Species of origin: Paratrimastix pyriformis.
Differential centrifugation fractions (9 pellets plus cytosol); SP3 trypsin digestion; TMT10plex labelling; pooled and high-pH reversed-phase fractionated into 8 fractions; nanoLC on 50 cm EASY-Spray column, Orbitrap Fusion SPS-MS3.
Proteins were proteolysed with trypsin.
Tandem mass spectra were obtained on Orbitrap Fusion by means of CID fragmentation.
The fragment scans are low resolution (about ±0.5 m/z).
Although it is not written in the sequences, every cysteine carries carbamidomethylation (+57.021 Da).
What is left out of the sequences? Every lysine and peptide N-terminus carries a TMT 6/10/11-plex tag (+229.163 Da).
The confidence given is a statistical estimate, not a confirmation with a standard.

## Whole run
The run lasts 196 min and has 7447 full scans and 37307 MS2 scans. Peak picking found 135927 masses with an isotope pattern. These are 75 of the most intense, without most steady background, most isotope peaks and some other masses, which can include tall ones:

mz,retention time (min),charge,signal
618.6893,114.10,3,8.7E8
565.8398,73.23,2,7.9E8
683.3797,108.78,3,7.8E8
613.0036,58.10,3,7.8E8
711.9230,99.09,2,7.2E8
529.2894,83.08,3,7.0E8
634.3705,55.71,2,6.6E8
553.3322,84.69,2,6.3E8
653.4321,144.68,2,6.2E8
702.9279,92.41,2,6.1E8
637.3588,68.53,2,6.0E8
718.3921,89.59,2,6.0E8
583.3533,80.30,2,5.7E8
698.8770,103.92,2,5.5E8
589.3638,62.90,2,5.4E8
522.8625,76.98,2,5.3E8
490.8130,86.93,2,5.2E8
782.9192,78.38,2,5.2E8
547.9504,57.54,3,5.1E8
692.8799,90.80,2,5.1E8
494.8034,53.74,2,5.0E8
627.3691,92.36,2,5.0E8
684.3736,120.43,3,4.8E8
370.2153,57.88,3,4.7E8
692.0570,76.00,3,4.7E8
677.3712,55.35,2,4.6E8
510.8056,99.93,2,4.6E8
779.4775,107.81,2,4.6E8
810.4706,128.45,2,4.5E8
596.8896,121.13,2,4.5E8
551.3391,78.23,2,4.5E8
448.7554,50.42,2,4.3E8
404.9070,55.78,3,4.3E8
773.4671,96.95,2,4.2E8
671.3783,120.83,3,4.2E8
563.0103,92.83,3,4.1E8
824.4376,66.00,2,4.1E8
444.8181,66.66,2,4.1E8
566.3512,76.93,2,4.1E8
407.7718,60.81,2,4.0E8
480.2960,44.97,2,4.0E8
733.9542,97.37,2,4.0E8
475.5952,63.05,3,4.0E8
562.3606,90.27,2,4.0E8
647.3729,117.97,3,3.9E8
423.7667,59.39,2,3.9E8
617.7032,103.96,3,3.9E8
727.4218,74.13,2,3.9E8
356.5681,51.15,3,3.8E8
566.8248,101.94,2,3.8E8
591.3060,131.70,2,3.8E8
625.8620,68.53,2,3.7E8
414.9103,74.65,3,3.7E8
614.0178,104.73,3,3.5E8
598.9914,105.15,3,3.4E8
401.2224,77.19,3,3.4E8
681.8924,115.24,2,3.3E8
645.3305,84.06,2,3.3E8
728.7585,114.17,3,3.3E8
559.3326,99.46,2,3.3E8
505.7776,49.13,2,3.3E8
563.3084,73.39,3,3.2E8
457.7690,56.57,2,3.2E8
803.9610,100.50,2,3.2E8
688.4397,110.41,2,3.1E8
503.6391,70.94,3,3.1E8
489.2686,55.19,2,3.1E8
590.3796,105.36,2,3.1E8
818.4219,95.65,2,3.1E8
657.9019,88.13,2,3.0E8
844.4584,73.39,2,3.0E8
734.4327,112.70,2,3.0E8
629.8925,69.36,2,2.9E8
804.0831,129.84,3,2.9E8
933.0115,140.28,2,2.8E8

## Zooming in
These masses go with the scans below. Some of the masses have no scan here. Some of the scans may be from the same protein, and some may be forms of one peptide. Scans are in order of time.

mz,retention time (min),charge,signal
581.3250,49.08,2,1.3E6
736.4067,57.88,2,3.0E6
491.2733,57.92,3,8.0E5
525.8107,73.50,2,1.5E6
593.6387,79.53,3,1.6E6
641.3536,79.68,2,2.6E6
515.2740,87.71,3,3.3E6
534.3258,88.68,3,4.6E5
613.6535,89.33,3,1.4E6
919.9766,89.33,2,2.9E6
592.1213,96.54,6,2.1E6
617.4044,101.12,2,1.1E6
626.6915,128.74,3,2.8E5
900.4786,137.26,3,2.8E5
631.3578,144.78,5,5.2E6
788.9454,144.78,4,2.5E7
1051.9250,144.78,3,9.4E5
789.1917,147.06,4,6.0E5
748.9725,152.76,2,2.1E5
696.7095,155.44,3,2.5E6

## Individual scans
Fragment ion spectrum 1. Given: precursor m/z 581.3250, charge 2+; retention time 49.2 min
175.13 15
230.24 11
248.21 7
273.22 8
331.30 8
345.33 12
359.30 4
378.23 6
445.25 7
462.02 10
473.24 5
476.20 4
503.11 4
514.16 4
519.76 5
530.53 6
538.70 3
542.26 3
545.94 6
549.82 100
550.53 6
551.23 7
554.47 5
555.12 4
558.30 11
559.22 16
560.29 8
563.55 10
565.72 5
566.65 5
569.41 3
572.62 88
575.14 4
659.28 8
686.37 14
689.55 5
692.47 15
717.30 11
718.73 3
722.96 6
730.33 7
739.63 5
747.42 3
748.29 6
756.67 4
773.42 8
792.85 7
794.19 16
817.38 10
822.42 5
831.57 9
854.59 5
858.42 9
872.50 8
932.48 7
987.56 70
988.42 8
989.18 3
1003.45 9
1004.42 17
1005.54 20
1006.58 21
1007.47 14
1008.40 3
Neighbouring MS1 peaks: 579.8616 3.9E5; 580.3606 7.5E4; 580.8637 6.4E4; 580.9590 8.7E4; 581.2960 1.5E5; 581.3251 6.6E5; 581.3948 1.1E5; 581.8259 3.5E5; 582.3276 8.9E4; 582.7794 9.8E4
Possible identities: {"TNLQSVDR": 0.90}
Source protein: DNA polymerase alpha subunit B (PAPYR_1453, A0ABQ8UTE1)
Peak labels: 175.13 (y1+) | 331.30 (b1+) | 359.30 (y6++) | 445.25 (b2+) | 476.20 (y4+) | 558.30 (b3+) | 572.62 (prec-H2O++) | 686.37 (b4+) | 717.30 (y6+) | 773.42 (b5+) | 831.57 (y7+) | 854.59 (b6-H2O+) | 872.50 (b6+) | 987.56 (b7+) | 988.42 (b7+ iso1)

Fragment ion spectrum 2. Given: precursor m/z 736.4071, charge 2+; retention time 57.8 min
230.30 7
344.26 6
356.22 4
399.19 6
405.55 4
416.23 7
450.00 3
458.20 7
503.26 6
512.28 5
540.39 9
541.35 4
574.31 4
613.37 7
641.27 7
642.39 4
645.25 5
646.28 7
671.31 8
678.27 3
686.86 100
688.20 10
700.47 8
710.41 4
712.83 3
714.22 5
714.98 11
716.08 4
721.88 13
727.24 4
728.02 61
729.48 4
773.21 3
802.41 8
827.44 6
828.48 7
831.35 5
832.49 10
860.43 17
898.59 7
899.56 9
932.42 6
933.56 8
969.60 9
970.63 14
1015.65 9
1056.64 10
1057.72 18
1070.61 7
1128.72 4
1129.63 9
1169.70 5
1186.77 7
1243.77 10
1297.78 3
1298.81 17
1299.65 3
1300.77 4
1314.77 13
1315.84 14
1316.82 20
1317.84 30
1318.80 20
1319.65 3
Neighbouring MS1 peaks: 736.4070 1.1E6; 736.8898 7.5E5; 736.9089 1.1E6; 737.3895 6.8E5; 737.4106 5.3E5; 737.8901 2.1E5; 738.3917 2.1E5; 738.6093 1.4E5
Possible identities: {"GGPVTSVAASPSGR": 0.99}
Source protein: Clathrin heavy chain (PAPYR_3055, A0ABQ8UVL9)
Peak labels: 344.26 (b2+) | 399.19 (y4-NH3+) | 416.23 (y4+) | 503.26 (y5+) | 512.28 (a4+) | 540.39 (b4+) | 541.35 (b4+ iso1) | 574.31 (y6+) | 613.37 (a5+) | 641.27 (b5+) | 645.25 (y7+) | 700.47 (a6+) | 710.41 (b6-H2O+) | 827.44 (b7+) | 831.35 (y9+) | 898.59 (b8+) | 932.42 (y10+) | 969.60 (b9+) | 1056.64 (b10+) | 1128.72 (y12+) | 1297.78 (b13+)

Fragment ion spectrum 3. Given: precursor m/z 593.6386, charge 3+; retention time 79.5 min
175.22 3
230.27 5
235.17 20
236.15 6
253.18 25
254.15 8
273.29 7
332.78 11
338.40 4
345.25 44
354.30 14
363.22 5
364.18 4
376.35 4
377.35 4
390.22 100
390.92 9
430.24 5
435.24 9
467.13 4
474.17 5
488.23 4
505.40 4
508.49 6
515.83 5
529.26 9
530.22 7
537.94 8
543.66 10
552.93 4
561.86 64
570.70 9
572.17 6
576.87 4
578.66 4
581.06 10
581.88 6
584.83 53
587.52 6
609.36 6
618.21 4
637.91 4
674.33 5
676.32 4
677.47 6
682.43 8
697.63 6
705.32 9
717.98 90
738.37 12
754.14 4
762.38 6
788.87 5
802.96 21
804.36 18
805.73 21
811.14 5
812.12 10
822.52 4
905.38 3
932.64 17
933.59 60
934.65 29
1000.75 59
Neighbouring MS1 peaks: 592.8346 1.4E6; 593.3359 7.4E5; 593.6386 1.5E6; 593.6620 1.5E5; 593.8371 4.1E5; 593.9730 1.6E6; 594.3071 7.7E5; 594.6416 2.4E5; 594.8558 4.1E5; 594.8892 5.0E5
Possible identities: {"DYRDPVVSWQER": 0.99}
Source protein: Clathrin heavy chain (PAPYR_3055, A0ABQ8UVL9)
Peak labels: 175.22 (y1+) | 332.78 (b3++) | 345.25 (b1+) | 390.22 (b4++) | 488.23 (b6++) | 529.26 (b7-NH3++ or b7-H2O++) | 537.94 (b7++) | 618.21 (y4+) | 674.33 (b9++) | 705.32 (y5+) | 717.98 (y11++) | 738.37 (b10++) | 762.38 (b4-NH3+) | 802.96 (b11++) | 804.36 (y6+) | 1000.75 (y8+)

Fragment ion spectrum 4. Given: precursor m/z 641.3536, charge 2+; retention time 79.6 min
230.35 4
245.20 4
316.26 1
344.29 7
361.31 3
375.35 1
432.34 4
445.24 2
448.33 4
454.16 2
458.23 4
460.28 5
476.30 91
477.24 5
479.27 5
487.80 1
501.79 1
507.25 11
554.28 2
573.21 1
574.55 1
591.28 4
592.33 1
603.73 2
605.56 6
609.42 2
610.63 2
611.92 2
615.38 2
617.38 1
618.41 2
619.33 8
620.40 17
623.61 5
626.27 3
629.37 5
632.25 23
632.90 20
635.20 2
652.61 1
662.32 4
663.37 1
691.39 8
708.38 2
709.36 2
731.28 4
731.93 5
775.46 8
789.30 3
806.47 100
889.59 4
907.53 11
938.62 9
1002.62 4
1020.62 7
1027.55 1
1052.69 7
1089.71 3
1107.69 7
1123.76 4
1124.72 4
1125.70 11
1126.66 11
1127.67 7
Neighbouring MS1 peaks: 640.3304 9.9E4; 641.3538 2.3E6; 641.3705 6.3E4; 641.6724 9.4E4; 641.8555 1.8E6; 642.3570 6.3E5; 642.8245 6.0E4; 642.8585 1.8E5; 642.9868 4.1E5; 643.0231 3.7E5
Possible identities: {"NYLADTISR": 0.99}
Source protein: Glycosyl hydrolase family 13 catalytic domain-containing protein (PAPYR_4232, A0ABQ8UQ42)
Peak labels: 245.20 (y2-NH3+) | 344.29 (b1+) | 458.23 (y4-H2O+) | 476.30 (y4+) | 477.24 (y4+ iso1) | 479.27 (a2+) | 507.25 (b2+) | 591.28 (y5+) | 620.40 (b3+) | 632.25 (prec-H2O++) | 662.32 (y6+) | 663.37 (y6+ iso1) | 691.39 (b4+) | 775.46 (y7+) | 806.47 (b5+) | 889.59 (b6-H2O+) | 907.53 (b6+) | 938.62 (y8+) | 1002.62 (b7-H2O+) | 1020.62 (b7+) | 1089.71 (b8-H2O+) | 1107.69 (b8+)

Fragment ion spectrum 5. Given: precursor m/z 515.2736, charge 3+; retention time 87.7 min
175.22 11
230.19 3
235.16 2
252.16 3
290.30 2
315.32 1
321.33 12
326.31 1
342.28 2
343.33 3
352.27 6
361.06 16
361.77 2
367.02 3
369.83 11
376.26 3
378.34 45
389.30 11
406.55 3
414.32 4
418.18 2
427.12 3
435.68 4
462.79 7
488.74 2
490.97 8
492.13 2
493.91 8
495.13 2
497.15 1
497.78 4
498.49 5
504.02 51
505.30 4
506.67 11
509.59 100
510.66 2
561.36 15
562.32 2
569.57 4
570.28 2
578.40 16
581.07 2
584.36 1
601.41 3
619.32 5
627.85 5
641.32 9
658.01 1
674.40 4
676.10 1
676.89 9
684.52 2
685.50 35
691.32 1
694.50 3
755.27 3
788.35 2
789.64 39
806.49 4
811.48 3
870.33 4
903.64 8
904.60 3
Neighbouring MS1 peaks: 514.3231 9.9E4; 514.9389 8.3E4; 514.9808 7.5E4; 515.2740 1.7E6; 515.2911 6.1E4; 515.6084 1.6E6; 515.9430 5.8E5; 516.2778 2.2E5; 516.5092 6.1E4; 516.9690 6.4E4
Possible identities: {"IAFLDNHDVDR": 0.99}
Source protein: Glycosyl hydrolase family 13 catalytic domain-containing protein (PAPYR_4232, A0ABQ8UQ42)
Peak labels: 175.22 (y1+) | 321.33 (y5++) | 343.33 (b1+) | 378.34 (y6++) | 389.30 (y3+) | 414.32 (b2+) | 435.68 (y7++) | 504.02 (y4+) | 509.59 (prec-H2O+++) | 561.36 (b3+) | 562.32 (b3+ iso1) | 578.40 (b8++) | 601.41 (y10++) | 627.85 (b9++) | 641.32 (y5+) | 674.40 (b4+) | 685.50 (b10++) | 755.27 (y6+) | 789.64 (b5+) | 870.33 (y7+) | 903.64 (b6+) | 904.60 (b6+ iso1)

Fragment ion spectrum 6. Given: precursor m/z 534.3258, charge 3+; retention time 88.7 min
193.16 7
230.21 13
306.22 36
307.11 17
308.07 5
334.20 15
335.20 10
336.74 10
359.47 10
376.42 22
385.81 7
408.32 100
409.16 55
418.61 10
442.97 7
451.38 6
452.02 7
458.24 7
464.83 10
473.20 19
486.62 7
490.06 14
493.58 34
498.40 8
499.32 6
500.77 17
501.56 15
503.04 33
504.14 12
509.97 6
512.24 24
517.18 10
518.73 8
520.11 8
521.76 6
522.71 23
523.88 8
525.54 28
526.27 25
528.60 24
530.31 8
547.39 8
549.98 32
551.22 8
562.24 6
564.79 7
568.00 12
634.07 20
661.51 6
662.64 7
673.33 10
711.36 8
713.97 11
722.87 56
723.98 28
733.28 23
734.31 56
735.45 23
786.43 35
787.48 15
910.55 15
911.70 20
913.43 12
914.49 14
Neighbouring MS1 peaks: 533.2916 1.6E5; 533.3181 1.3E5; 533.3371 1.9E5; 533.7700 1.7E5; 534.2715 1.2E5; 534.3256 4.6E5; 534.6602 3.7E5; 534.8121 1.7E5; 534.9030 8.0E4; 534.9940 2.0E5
Possible identities: {"KLDLGLPACR": 0.99}
Source protein: Glycosyl hydrolase family 13 catalytic domain-containing protein (PAPYR_4232, A0ABQ8UQ42)
Peak labels: 408.32 (b3++) | 451.38 (y8++) | 464.83 (b4++) | 493.58 (b5++) | 503.04 (y4+) | 504.14 (y4+ iso1) | 528.60 (prec-H2O+++) | 549.98 (b6++) | 634.07 (b8++) | 673.33 (y6+) | 713.97 (b9++) | 786.43 (y7+) | 910.55 (b4-H2O+)

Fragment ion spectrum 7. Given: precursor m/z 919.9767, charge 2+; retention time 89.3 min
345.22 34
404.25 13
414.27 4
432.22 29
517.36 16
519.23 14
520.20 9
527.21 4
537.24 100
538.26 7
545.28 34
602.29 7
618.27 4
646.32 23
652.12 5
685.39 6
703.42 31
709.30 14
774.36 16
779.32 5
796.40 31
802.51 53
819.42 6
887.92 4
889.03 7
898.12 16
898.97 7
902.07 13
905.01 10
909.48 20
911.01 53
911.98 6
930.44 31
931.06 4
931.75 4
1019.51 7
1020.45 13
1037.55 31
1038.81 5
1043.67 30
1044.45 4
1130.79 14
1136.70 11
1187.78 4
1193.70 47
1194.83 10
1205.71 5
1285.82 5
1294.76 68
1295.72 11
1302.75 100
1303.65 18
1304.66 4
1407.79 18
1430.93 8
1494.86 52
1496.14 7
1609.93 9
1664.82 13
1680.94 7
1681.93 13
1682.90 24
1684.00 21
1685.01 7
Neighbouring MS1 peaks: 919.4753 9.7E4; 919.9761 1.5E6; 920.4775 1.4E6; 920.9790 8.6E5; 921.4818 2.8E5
Possible identities: {"DSITGVQLSGDQYAR": 0.99}
Source protein: Glycosyl hydrolase family 13 catalytic domain-containing protein (PAPYR_4232, A0ABQ8UQ42)
Peak labels: 345.22 (b1+) | 404.25 (a2+) | 414.27 (b2-H2O+) | 432.22 (b2+) | 517.36 (a3+) | 519.23 (y4-H2O+ or y9++) | 527.21 (b3-H2O+) | 537.24 (y4+) | 538.26 (y4+ iso1) | 545.28 (b3+) | 618.27 (a4+) | 646.32 (b4+) | 685.39 (b5-H2O+) | 703.42 (b5+) | 709.30 (y6+) | 779.32 (y7-NH3+) | 796.40 (y7+) | 802.51 (b6+) | 909.48 (y8+) | 911.01 (prec-H2O++) | 930.44 (b7+) | 1019.51 (y9-H2O+) | 1020.45 (y9-NH3+) | 1037.55 (y9+) | 1043.67 (b8+) | 1130.79 (b9+) | 1136.70 (y10+) | 1187.78 (b10+) | 1193.70 (y11+) | 1194.83 (y11+ iso1) | 1285.82 (b11-NH3+) | 1294.76 (y12+) | 1295.72 (y12+ iso1) | 1302.75 (b11+) | 1303.65 (b11+ iso1) | 1407.79 (y13+) | 1430.93 (b12+) | 1494.86 (y14+) | 1664.82 (b14+)

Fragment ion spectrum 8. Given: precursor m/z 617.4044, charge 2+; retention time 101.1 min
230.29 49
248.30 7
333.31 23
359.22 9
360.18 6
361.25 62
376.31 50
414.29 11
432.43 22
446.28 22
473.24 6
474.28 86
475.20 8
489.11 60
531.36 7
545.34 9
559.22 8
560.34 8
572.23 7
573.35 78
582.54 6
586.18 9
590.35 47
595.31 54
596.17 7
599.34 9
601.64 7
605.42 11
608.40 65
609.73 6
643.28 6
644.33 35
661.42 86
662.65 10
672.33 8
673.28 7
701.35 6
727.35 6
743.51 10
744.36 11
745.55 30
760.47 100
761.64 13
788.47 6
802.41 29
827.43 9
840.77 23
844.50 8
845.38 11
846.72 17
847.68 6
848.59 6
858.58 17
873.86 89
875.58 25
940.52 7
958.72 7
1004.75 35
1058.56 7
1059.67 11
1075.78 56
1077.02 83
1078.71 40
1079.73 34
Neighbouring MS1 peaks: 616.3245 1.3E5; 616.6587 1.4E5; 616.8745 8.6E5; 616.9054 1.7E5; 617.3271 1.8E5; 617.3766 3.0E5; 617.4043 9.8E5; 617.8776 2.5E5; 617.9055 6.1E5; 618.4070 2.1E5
Possible identities: {"MIVATLK": 0.99}
Source protein: ER lumen protein-retaining receptor (PAPYR_10875, A0ABQ8U4Z8)
Peak labels: 333.31 (a1+) | 359.22 (y1-NH3+) | 361.25 (b1+) | 376.31 (y1+) | 446.28 (a2+) | 474.28 (b2+) | 475.20 (b2+ iso1) | 489.11 (y2+) | 545.34 (a3+) | 573.35 (b3+) | 590.35 (y3+) | 608.40 (prec-H2O++) | 643.28 (y4-H2O+) | 644.33 (b4+) | 661.42 (y4+) | 727.35 (b5-H2O+) | 743.51 (y5-NH3+) | 745.55 (b5+) | 760.47 (y5+) | 761.64 (y5+ iso1) | 858.58 (b6+) | 873.86 (y6+)

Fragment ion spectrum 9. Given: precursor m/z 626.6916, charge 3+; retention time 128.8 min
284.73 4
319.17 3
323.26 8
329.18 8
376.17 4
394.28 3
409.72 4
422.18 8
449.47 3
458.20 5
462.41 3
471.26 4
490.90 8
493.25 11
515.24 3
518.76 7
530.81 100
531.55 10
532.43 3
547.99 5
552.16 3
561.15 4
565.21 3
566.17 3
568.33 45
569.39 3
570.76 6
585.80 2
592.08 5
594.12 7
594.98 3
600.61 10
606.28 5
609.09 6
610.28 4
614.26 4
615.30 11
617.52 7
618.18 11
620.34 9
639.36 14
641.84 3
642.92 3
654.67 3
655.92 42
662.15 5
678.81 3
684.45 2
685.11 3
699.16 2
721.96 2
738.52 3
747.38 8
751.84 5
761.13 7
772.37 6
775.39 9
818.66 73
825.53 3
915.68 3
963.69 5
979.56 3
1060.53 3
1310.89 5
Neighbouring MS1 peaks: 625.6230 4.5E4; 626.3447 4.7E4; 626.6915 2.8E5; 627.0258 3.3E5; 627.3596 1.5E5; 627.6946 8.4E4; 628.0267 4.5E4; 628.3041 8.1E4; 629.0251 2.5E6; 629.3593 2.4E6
Possible identities: {"FIAWAPPQVAPAAPGR": 0.99}
Source protein: Clathrin heavy chain (PAPYR_3055, A0ABQ8UVL9)
Peak labels: 329.18 (y3+) | 462.41 (a2+) | 471.26 (y5+) | 530.81 (y11++) | 568.33 (y6+) | 569.39 (y6+ iso1) | 620.34 (b9++) | 639.36 (y7+) | 655.92 (b10++) | 738.52 (y8+) | 747.38 (b4+) | 775.39 (b13++) | 818.66 (b5+) | 915.68 (b6+) | 963.69 (y10+) | 1060.53 (y11+) | 1310.89 (b10+)

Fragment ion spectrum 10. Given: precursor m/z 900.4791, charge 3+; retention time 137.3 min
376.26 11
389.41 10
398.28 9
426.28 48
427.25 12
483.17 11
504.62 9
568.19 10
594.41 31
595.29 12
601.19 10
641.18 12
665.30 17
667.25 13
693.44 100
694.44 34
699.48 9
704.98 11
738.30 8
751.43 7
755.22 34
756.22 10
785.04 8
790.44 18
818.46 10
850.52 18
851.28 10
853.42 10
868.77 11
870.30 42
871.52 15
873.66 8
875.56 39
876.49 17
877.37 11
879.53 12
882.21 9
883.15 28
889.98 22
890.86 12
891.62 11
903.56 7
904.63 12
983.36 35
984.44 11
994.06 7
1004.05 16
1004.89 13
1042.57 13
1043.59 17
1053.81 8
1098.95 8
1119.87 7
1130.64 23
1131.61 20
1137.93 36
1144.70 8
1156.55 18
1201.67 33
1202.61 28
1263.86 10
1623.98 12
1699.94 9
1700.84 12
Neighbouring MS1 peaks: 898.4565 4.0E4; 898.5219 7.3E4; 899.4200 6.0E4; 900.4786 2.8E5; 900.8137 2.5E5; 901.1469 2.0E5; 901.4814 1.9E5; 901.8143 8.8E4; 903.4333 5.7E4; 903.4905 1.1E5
Compared with scan 5, this peptide measures about 1155.62 Da heavier. Shared peaks include that scan's y3+, y5+, y6+, y7+ and y10++. Moved by the same mass, divided by the ion's charge: scan 5's b8++ to 1156.55 (b20++ here).
Possible identities: {"PVPAVPLPPAGCIAFLDNHDVDR": 0.99}
Source protein: Glycosyl hydrolase family 13 catalytic domain-containing protein (PAPYR_4232, A0ABQ8UQ42)
Peak labels: 389.41 (y3+) | 398.28 (a2+) | 426.28 (b2+) | 427.25 (b2+ iso1) | 594.41 (b4+) | 595.29 (b4+ iso1) | 601.19 (y10++) | 641.18 (y5+) | 693.44 (b5+ or b12++) | 755.22 (y6+) | 756.22 (y6+ iso1) | 790.44 (b6+) | 850.52 (y15++) | 853.42 (y7-NH3+) | 870.30 (y7+) | 875.56 (a7+) | 889.98 (y16-H2O++) | 903.56 (b7+) | 983.36 (y8+) | 984.44 (y8+ iso1) | 1004.05 (y18++) | 1053.81 (y19++) | 1098.95 (b19++) | 1130.64 (y9+) | 1131.61 (y9+ iso1) | 1137.93 (y21++) | 1156.55 (b20++) | 1201.67 (y10+) | 1202.61 (y10+ iso1) | 1699.94 (y15+)

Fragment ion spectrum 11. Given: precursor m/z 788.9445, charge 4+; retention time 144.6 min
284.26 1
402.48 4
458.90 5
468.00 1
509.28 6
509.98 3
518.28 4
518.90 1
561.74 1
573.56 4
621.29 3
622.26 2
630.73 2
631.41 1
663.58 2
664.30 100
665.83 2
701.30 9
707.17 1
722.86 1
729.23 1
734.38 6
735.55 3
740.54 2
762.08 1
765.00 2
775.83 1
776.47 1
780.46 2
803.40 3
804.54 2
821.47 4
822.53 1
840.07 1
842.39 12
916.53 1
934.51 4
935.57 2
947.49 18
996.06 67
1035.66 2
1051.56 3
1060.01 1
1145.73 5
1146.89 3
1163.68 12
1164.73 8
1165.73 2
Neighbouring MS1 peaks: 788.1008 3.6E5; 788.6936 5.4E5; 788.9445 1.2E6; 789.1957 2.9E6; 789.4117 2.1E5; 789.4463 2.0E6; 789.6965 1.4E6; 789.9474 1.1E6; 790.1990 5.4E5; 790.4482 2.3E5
Possible identities: {"DIYISLTQPPLPAIPFHFRPDEK": 0.90}
Source protein: EXPERA domain-containing protein (PAPYR_5629, A0ABQ8UPM5)
Peak labels: 518.28 (b7++) | 621.29 (b3+) | 664.30 (y15+++) | 701.30 (y9++ or y16-NH3+++) | 734.38 (b4+) | 735.55 (b4+ iso1) | 803.40 (b5-H2O+) | 821.47 (b5+) | 822.53 (b5+ iso1) | 842.39 (y12++) | 934.51 (b6+) | 935.57 (b6+ iso1) | 947.49 (y14++) | 1035.66 (b7+) | 1163.68 (b8+) | 1164.73 (b8+ iso1)

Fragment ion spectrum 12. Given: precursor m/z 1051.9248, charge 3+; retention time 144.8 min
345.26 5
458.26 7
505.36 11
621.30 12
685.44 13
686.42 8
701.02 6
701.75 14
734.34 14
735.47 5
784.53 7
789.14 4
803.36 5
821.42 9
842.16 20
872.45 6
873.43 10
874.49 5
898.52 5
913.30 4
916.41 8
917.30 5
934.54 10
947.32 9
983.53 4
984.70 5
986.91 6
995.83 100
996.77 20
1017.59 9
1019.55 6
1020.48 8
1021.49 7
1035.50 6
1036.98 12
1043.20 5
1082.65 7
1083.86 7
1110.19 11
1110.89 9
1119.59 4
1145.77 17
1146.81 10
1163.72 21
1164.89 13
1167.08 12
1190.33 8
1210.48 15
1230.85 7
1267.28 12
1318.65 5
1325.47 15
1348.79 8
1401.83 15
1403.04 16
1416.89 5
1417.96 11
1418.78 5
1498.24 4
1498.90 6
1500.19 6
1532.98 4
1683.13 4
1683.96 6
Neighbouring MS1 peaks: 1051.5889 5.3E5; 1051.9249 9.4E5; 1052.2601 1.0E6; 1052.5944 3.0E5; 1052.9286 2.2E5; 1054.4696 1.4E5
Possible identities: {"DIYISLTQPPLPAIPFHFRPDEK via the M+1 peak": 0.99}
Source protein: EXPERA domain-containing protein (PAPYR_5629, A0ABQ8UPM5)
Peak labels: 345.26 (b1+) | 458.26 (b2+) | 505.36 (y2+) | 621.30 (b3+) | 701.75 (y9++) | 734.34 (b4+) | 735.47 (b4+ iso1) | 803.36 (b5-H2O+) | 821.42 (b5+) | 842.16 (y12++) | 873.43 (y5+) | 874.49 (y5+ iso1) | 898.52 (y13++) | 934.54 (b6+) | 947.32 (y14++) | 995.83 (y15++) | 1017.59 (b7-H2O+) | 1020.48 (y6+) | 1021.49 (y6+ iso1) | 1035.50 (b7+) | 1110.19 (y17++) | 1145.77 (b8-H2O+) | 1146.81 (b8-H2O+ iso1) | 1163.72 (b8+) | 1164.89 (b8+ iso1) | 1167.08 (y18++) | 1210.48 (y19++) | 1401.83 (y9+)

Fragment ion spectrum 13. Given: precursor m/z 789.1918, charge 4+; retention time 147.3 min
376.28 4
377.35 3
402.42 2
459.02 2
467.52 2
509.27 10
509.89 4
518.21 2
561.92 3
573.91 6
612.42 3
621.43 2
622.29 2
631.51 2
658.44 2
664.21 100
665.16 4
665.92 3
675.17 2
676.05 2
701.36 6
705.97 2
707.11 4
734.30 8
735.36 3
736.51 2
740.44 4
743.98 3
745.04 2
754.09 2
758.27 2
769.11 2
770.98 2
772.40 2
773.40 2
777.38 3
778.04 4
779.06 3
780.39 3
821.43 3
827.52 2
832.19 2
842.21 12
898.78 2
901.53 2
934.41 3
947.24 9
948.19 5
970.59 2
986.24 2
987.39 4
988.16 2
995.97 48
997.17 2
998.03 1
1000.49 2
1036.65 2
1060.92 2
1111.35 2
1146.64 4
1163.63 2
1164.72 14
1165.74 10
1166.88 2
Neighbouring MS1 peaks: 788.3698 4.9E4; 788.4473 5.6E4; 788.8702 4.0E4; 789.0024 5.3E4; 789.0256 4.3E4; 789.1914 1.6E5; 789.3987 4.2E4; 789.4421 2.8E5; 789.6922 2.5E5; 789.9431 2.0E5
Against scan 11, this peptide measures about 0.99 Da heavier. Shared peaks include that scan's b3+, b4+, b5+, b6+, y12++, y14++ and y15+++.
Possible identities: {"DIYISLTQ[Deamidated]PPLPAIPFHFRPDEK": 0.90}
Source protein: EXPERA domain-containing protein (PAPYR_5629, A0ABQ8UPM5)
Peak labels: 376.28 (y1+) | 621.43 (b3+) | 664.21 (y15+++) | 734.30 (b4+) | 735.36 (b4+ iso1) | 821.43 (b5+) | 842.21 (y12++) | 934.41 (b6+) | 947.24 (y14++) | 995.97 (y15++) | 1146.64 (b8-H2O+) | 1164.72 (b8+) | 1165.74 (b8+ iso1)

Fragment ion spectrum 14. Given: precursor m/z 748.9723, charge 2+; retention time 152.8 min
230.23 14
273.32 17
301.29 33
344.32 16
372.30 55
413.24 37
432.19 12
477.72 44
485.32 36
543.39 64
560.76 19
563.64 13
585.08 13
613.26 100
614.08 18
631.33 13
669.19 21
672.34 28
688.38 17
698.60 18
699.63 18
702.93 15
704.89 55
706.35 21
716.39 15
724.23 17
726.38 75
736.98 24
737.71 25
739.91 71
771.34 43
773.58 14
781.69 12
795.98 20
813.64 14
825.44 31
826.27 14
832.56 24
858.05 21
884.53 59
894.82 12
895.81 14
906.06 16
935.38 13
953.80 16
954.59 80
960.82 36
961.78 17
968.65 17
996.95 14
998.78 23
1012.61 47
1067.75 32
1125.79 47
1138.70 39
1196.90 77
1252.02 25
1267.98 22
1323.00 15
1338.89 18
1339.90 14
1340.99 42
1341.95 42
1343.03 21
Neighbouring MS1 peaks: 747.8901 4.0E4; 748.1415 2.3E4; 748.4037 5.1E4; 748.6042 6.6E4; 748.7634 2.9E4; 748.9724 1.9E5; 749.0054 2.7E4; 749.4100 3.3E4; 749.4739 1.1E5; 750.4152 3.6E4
Possible identities: {"AALQLVELALAR": 0.99}
Source protein: Uncharacterized protein (PAPYR_10973, A0ABQ8U7P0)
Peak labels: 273.32 (a1+) | 301.29 (b1+) | 344.32 (a2+) | 372.30 (b2+) | 485.32 (b3+) | 543.39 (y5+) | 563.64 (y10++) | 613.26 (b4+) | 614.08 (b4+ iso1) | 672.34 (y6+) | 698.60 (a5+) | 726.38 (b5+) | 739.91 (prec-H2O++) | 771.34 (y7+) | 825.44 (b6+) | 826.27 (b6+ iso1) | 884.53 (y8+) | 954.59 (b7+) | 1012.61 (y9+) | 1067.75 (b8+) | 1125.79 (y10+) | 1138.70 (b9+) | 1196.90 (y11+) | 1323.00 (b11+)

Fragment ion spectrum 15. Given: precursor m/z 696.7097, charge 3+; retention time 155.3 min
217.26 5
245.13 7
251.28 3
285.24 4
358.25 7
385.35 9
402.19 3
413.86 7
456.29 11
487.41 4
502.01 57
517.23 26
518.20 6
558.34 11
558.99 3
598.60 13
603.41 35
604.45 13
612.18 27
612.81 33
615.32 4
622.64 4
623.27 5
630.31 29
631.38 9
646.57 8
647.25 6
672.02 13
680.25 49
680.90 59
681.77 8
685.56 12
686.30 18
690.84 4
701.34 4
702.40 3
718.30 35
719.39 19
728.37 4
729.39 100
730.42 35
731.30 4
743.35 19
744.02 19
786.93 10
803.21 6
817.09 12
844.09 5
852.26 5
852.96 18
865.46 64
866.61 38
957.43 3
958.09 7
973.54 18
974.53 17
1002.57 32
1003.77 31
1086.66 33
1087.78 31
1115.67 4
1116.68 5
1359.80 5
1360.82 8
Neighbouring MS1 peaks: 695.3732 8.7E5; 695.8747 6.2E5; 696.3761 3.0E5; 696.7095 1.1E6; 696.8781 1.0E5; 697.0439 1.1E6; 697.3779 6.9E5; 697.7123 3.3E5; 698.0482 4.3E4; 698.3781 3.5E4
Possible identities: {"GDDLVPFLHFDFAPIR": 0.99}
Source protein: Glycosyl hydrolase family 13 catalytic domain-containing protein (PAPYR_4232, A0ABQ8UQ42)
Peak labels: 385.35 (y3+) | 402.19 (b2+) | 456.29 (y4+) | 502.01 (y8++) | 517.23 (b3+) | 518.20 (b3+ iso1) | 558.34 (y9++) | 603.41 (y5+) | 604.45 (y5+ iso1) | 612.81 (b9++) | 630.31 (b4+) | 631.38 (b4+ iso1) | 680.25 (y11++) | 686.30 (b10++) | 690.84 (prec-H2O+++) | 718.30 (y6+) | 719.39 (y6+ iso1) | 729.39 (b5+) | 730.42 (b5+ iso1) | 743.35 (b11++) | 786.93 (y13++) | 817.09 (b12++) | 865.46 (y7+) | 866.61 (y7+ iso1) | 957.43 (b15++) | 973.54 (b7+) | 1002.57 (y8+) | 1086.66 (b8+) | 1115.67 (y9+) | 1359.80 (y11+)

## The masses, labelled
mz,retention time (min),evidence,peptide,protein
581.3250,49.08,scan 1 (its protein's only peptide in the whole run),TNLQSVDR,DNA polymerase alpha subunit B (A0ABQ8UTE1) (rests on one peptide)
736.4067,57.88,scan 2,GGPVTSVAASPSGR,Clathrin heavy chain (A0ABQ8UVL9)
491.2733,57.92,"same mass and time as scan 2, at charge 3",GGPVTSVAASPSGR,Clathrin heavy chain (A0ABQ8UVL9)
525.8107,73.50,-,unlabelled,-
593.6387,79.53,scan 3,DYRDPVVSWQER,Clathrin heavy chain (A0ABQ8UVL9)
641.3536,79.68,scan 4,NYLADTISR,Glycosyl hydrolase family 13 catalytic domain-containing protein (A0ABQ8UQ42)
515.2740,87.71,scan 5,IAFLDNHDVDR,Glycosyl hydrolase family 13 catalytic domain-containing protein (A0ABQ8UQ42)
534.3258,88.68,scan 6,KLDLGLPACR,Glycosyl hydrolase family 13 catalytic domain-containing protein (A0ABQ8UQ42)
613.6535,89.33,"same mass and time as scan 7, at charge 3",DSITGVQLSGDQYAR,Glycosyl hydrolase family 13 catalytic domain-containing protein (A0ABQ8UQ42)
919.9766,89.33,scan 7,DSITGVQLSGDQYAR,Glycosyl hydrolase family 13 catalytic domain-containing protein (A0ABQ8UQ42)
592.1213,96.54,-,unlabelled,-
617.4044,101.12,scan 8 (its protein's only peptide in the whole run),MIVATLK,ER lumen protein-retaining receptor (A0ABQ8U4Z8) (rests on one peptide)
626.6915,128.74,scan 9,FIAWAPPQVAPAAPGR,Clathrin heavy chain (A0ABQ8UVL9)
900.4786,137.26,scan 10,PVPAVPLPPAGCIAFLDNHDVDR,Glycosyl hydrolase family 13 catalytic domain-containing protein (A0ABQ8UQ42)
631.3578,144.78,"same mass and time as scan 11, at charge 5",DIYISLTQPPLPAIPFHFRPDEK,EXPERA domain-containing protein (A0ABQ8UPM5)
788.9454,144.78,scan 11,DIYISLTQPPLPAIPFHFRPDEK,EXPERA domain-containing protein (A0ABQ8UPM5)
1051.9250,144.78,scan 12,DIYISLTQPPLPAIPFHFRPDEK via the M+1 peak,EXPERA domain-containing protein (A0ABQ8UPM5)
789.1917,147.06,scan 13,DIYISLTQ[Deamidated]PPLPAIPFHFRPDEK,EXPERA domain-containing protein (A0ABQ8UPM5)
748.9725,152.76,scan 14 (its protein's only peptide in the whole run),AALQLVELALAR,Uncharacterized protein (A0ABQ8U7P0) (rests on one peptide)
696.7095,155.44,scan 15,GDDLVPFLHFDFAPIR,Glycosyl hydrolase family 13 catalytic domain-containing protein (A0ABQ8UQ42)

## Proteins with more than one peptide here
- Scans 2, 3 and 9: 3 peptides of Clathrin heavy chain (PAPYR_3055, A0ABQ8UVL9). These scans cover residues 155-170 and 474-499 of its 580 residues.
- Scans 4, 5, 6, 7, 10 and 15: 6 peptides of Glycosyl hydrolase family 13 catalytic domain-containing protein (PAPYR_4232, A0ABQ8UQ42). These scans cover residues 164-198, 318-340 and 368-382 of its 471 residues.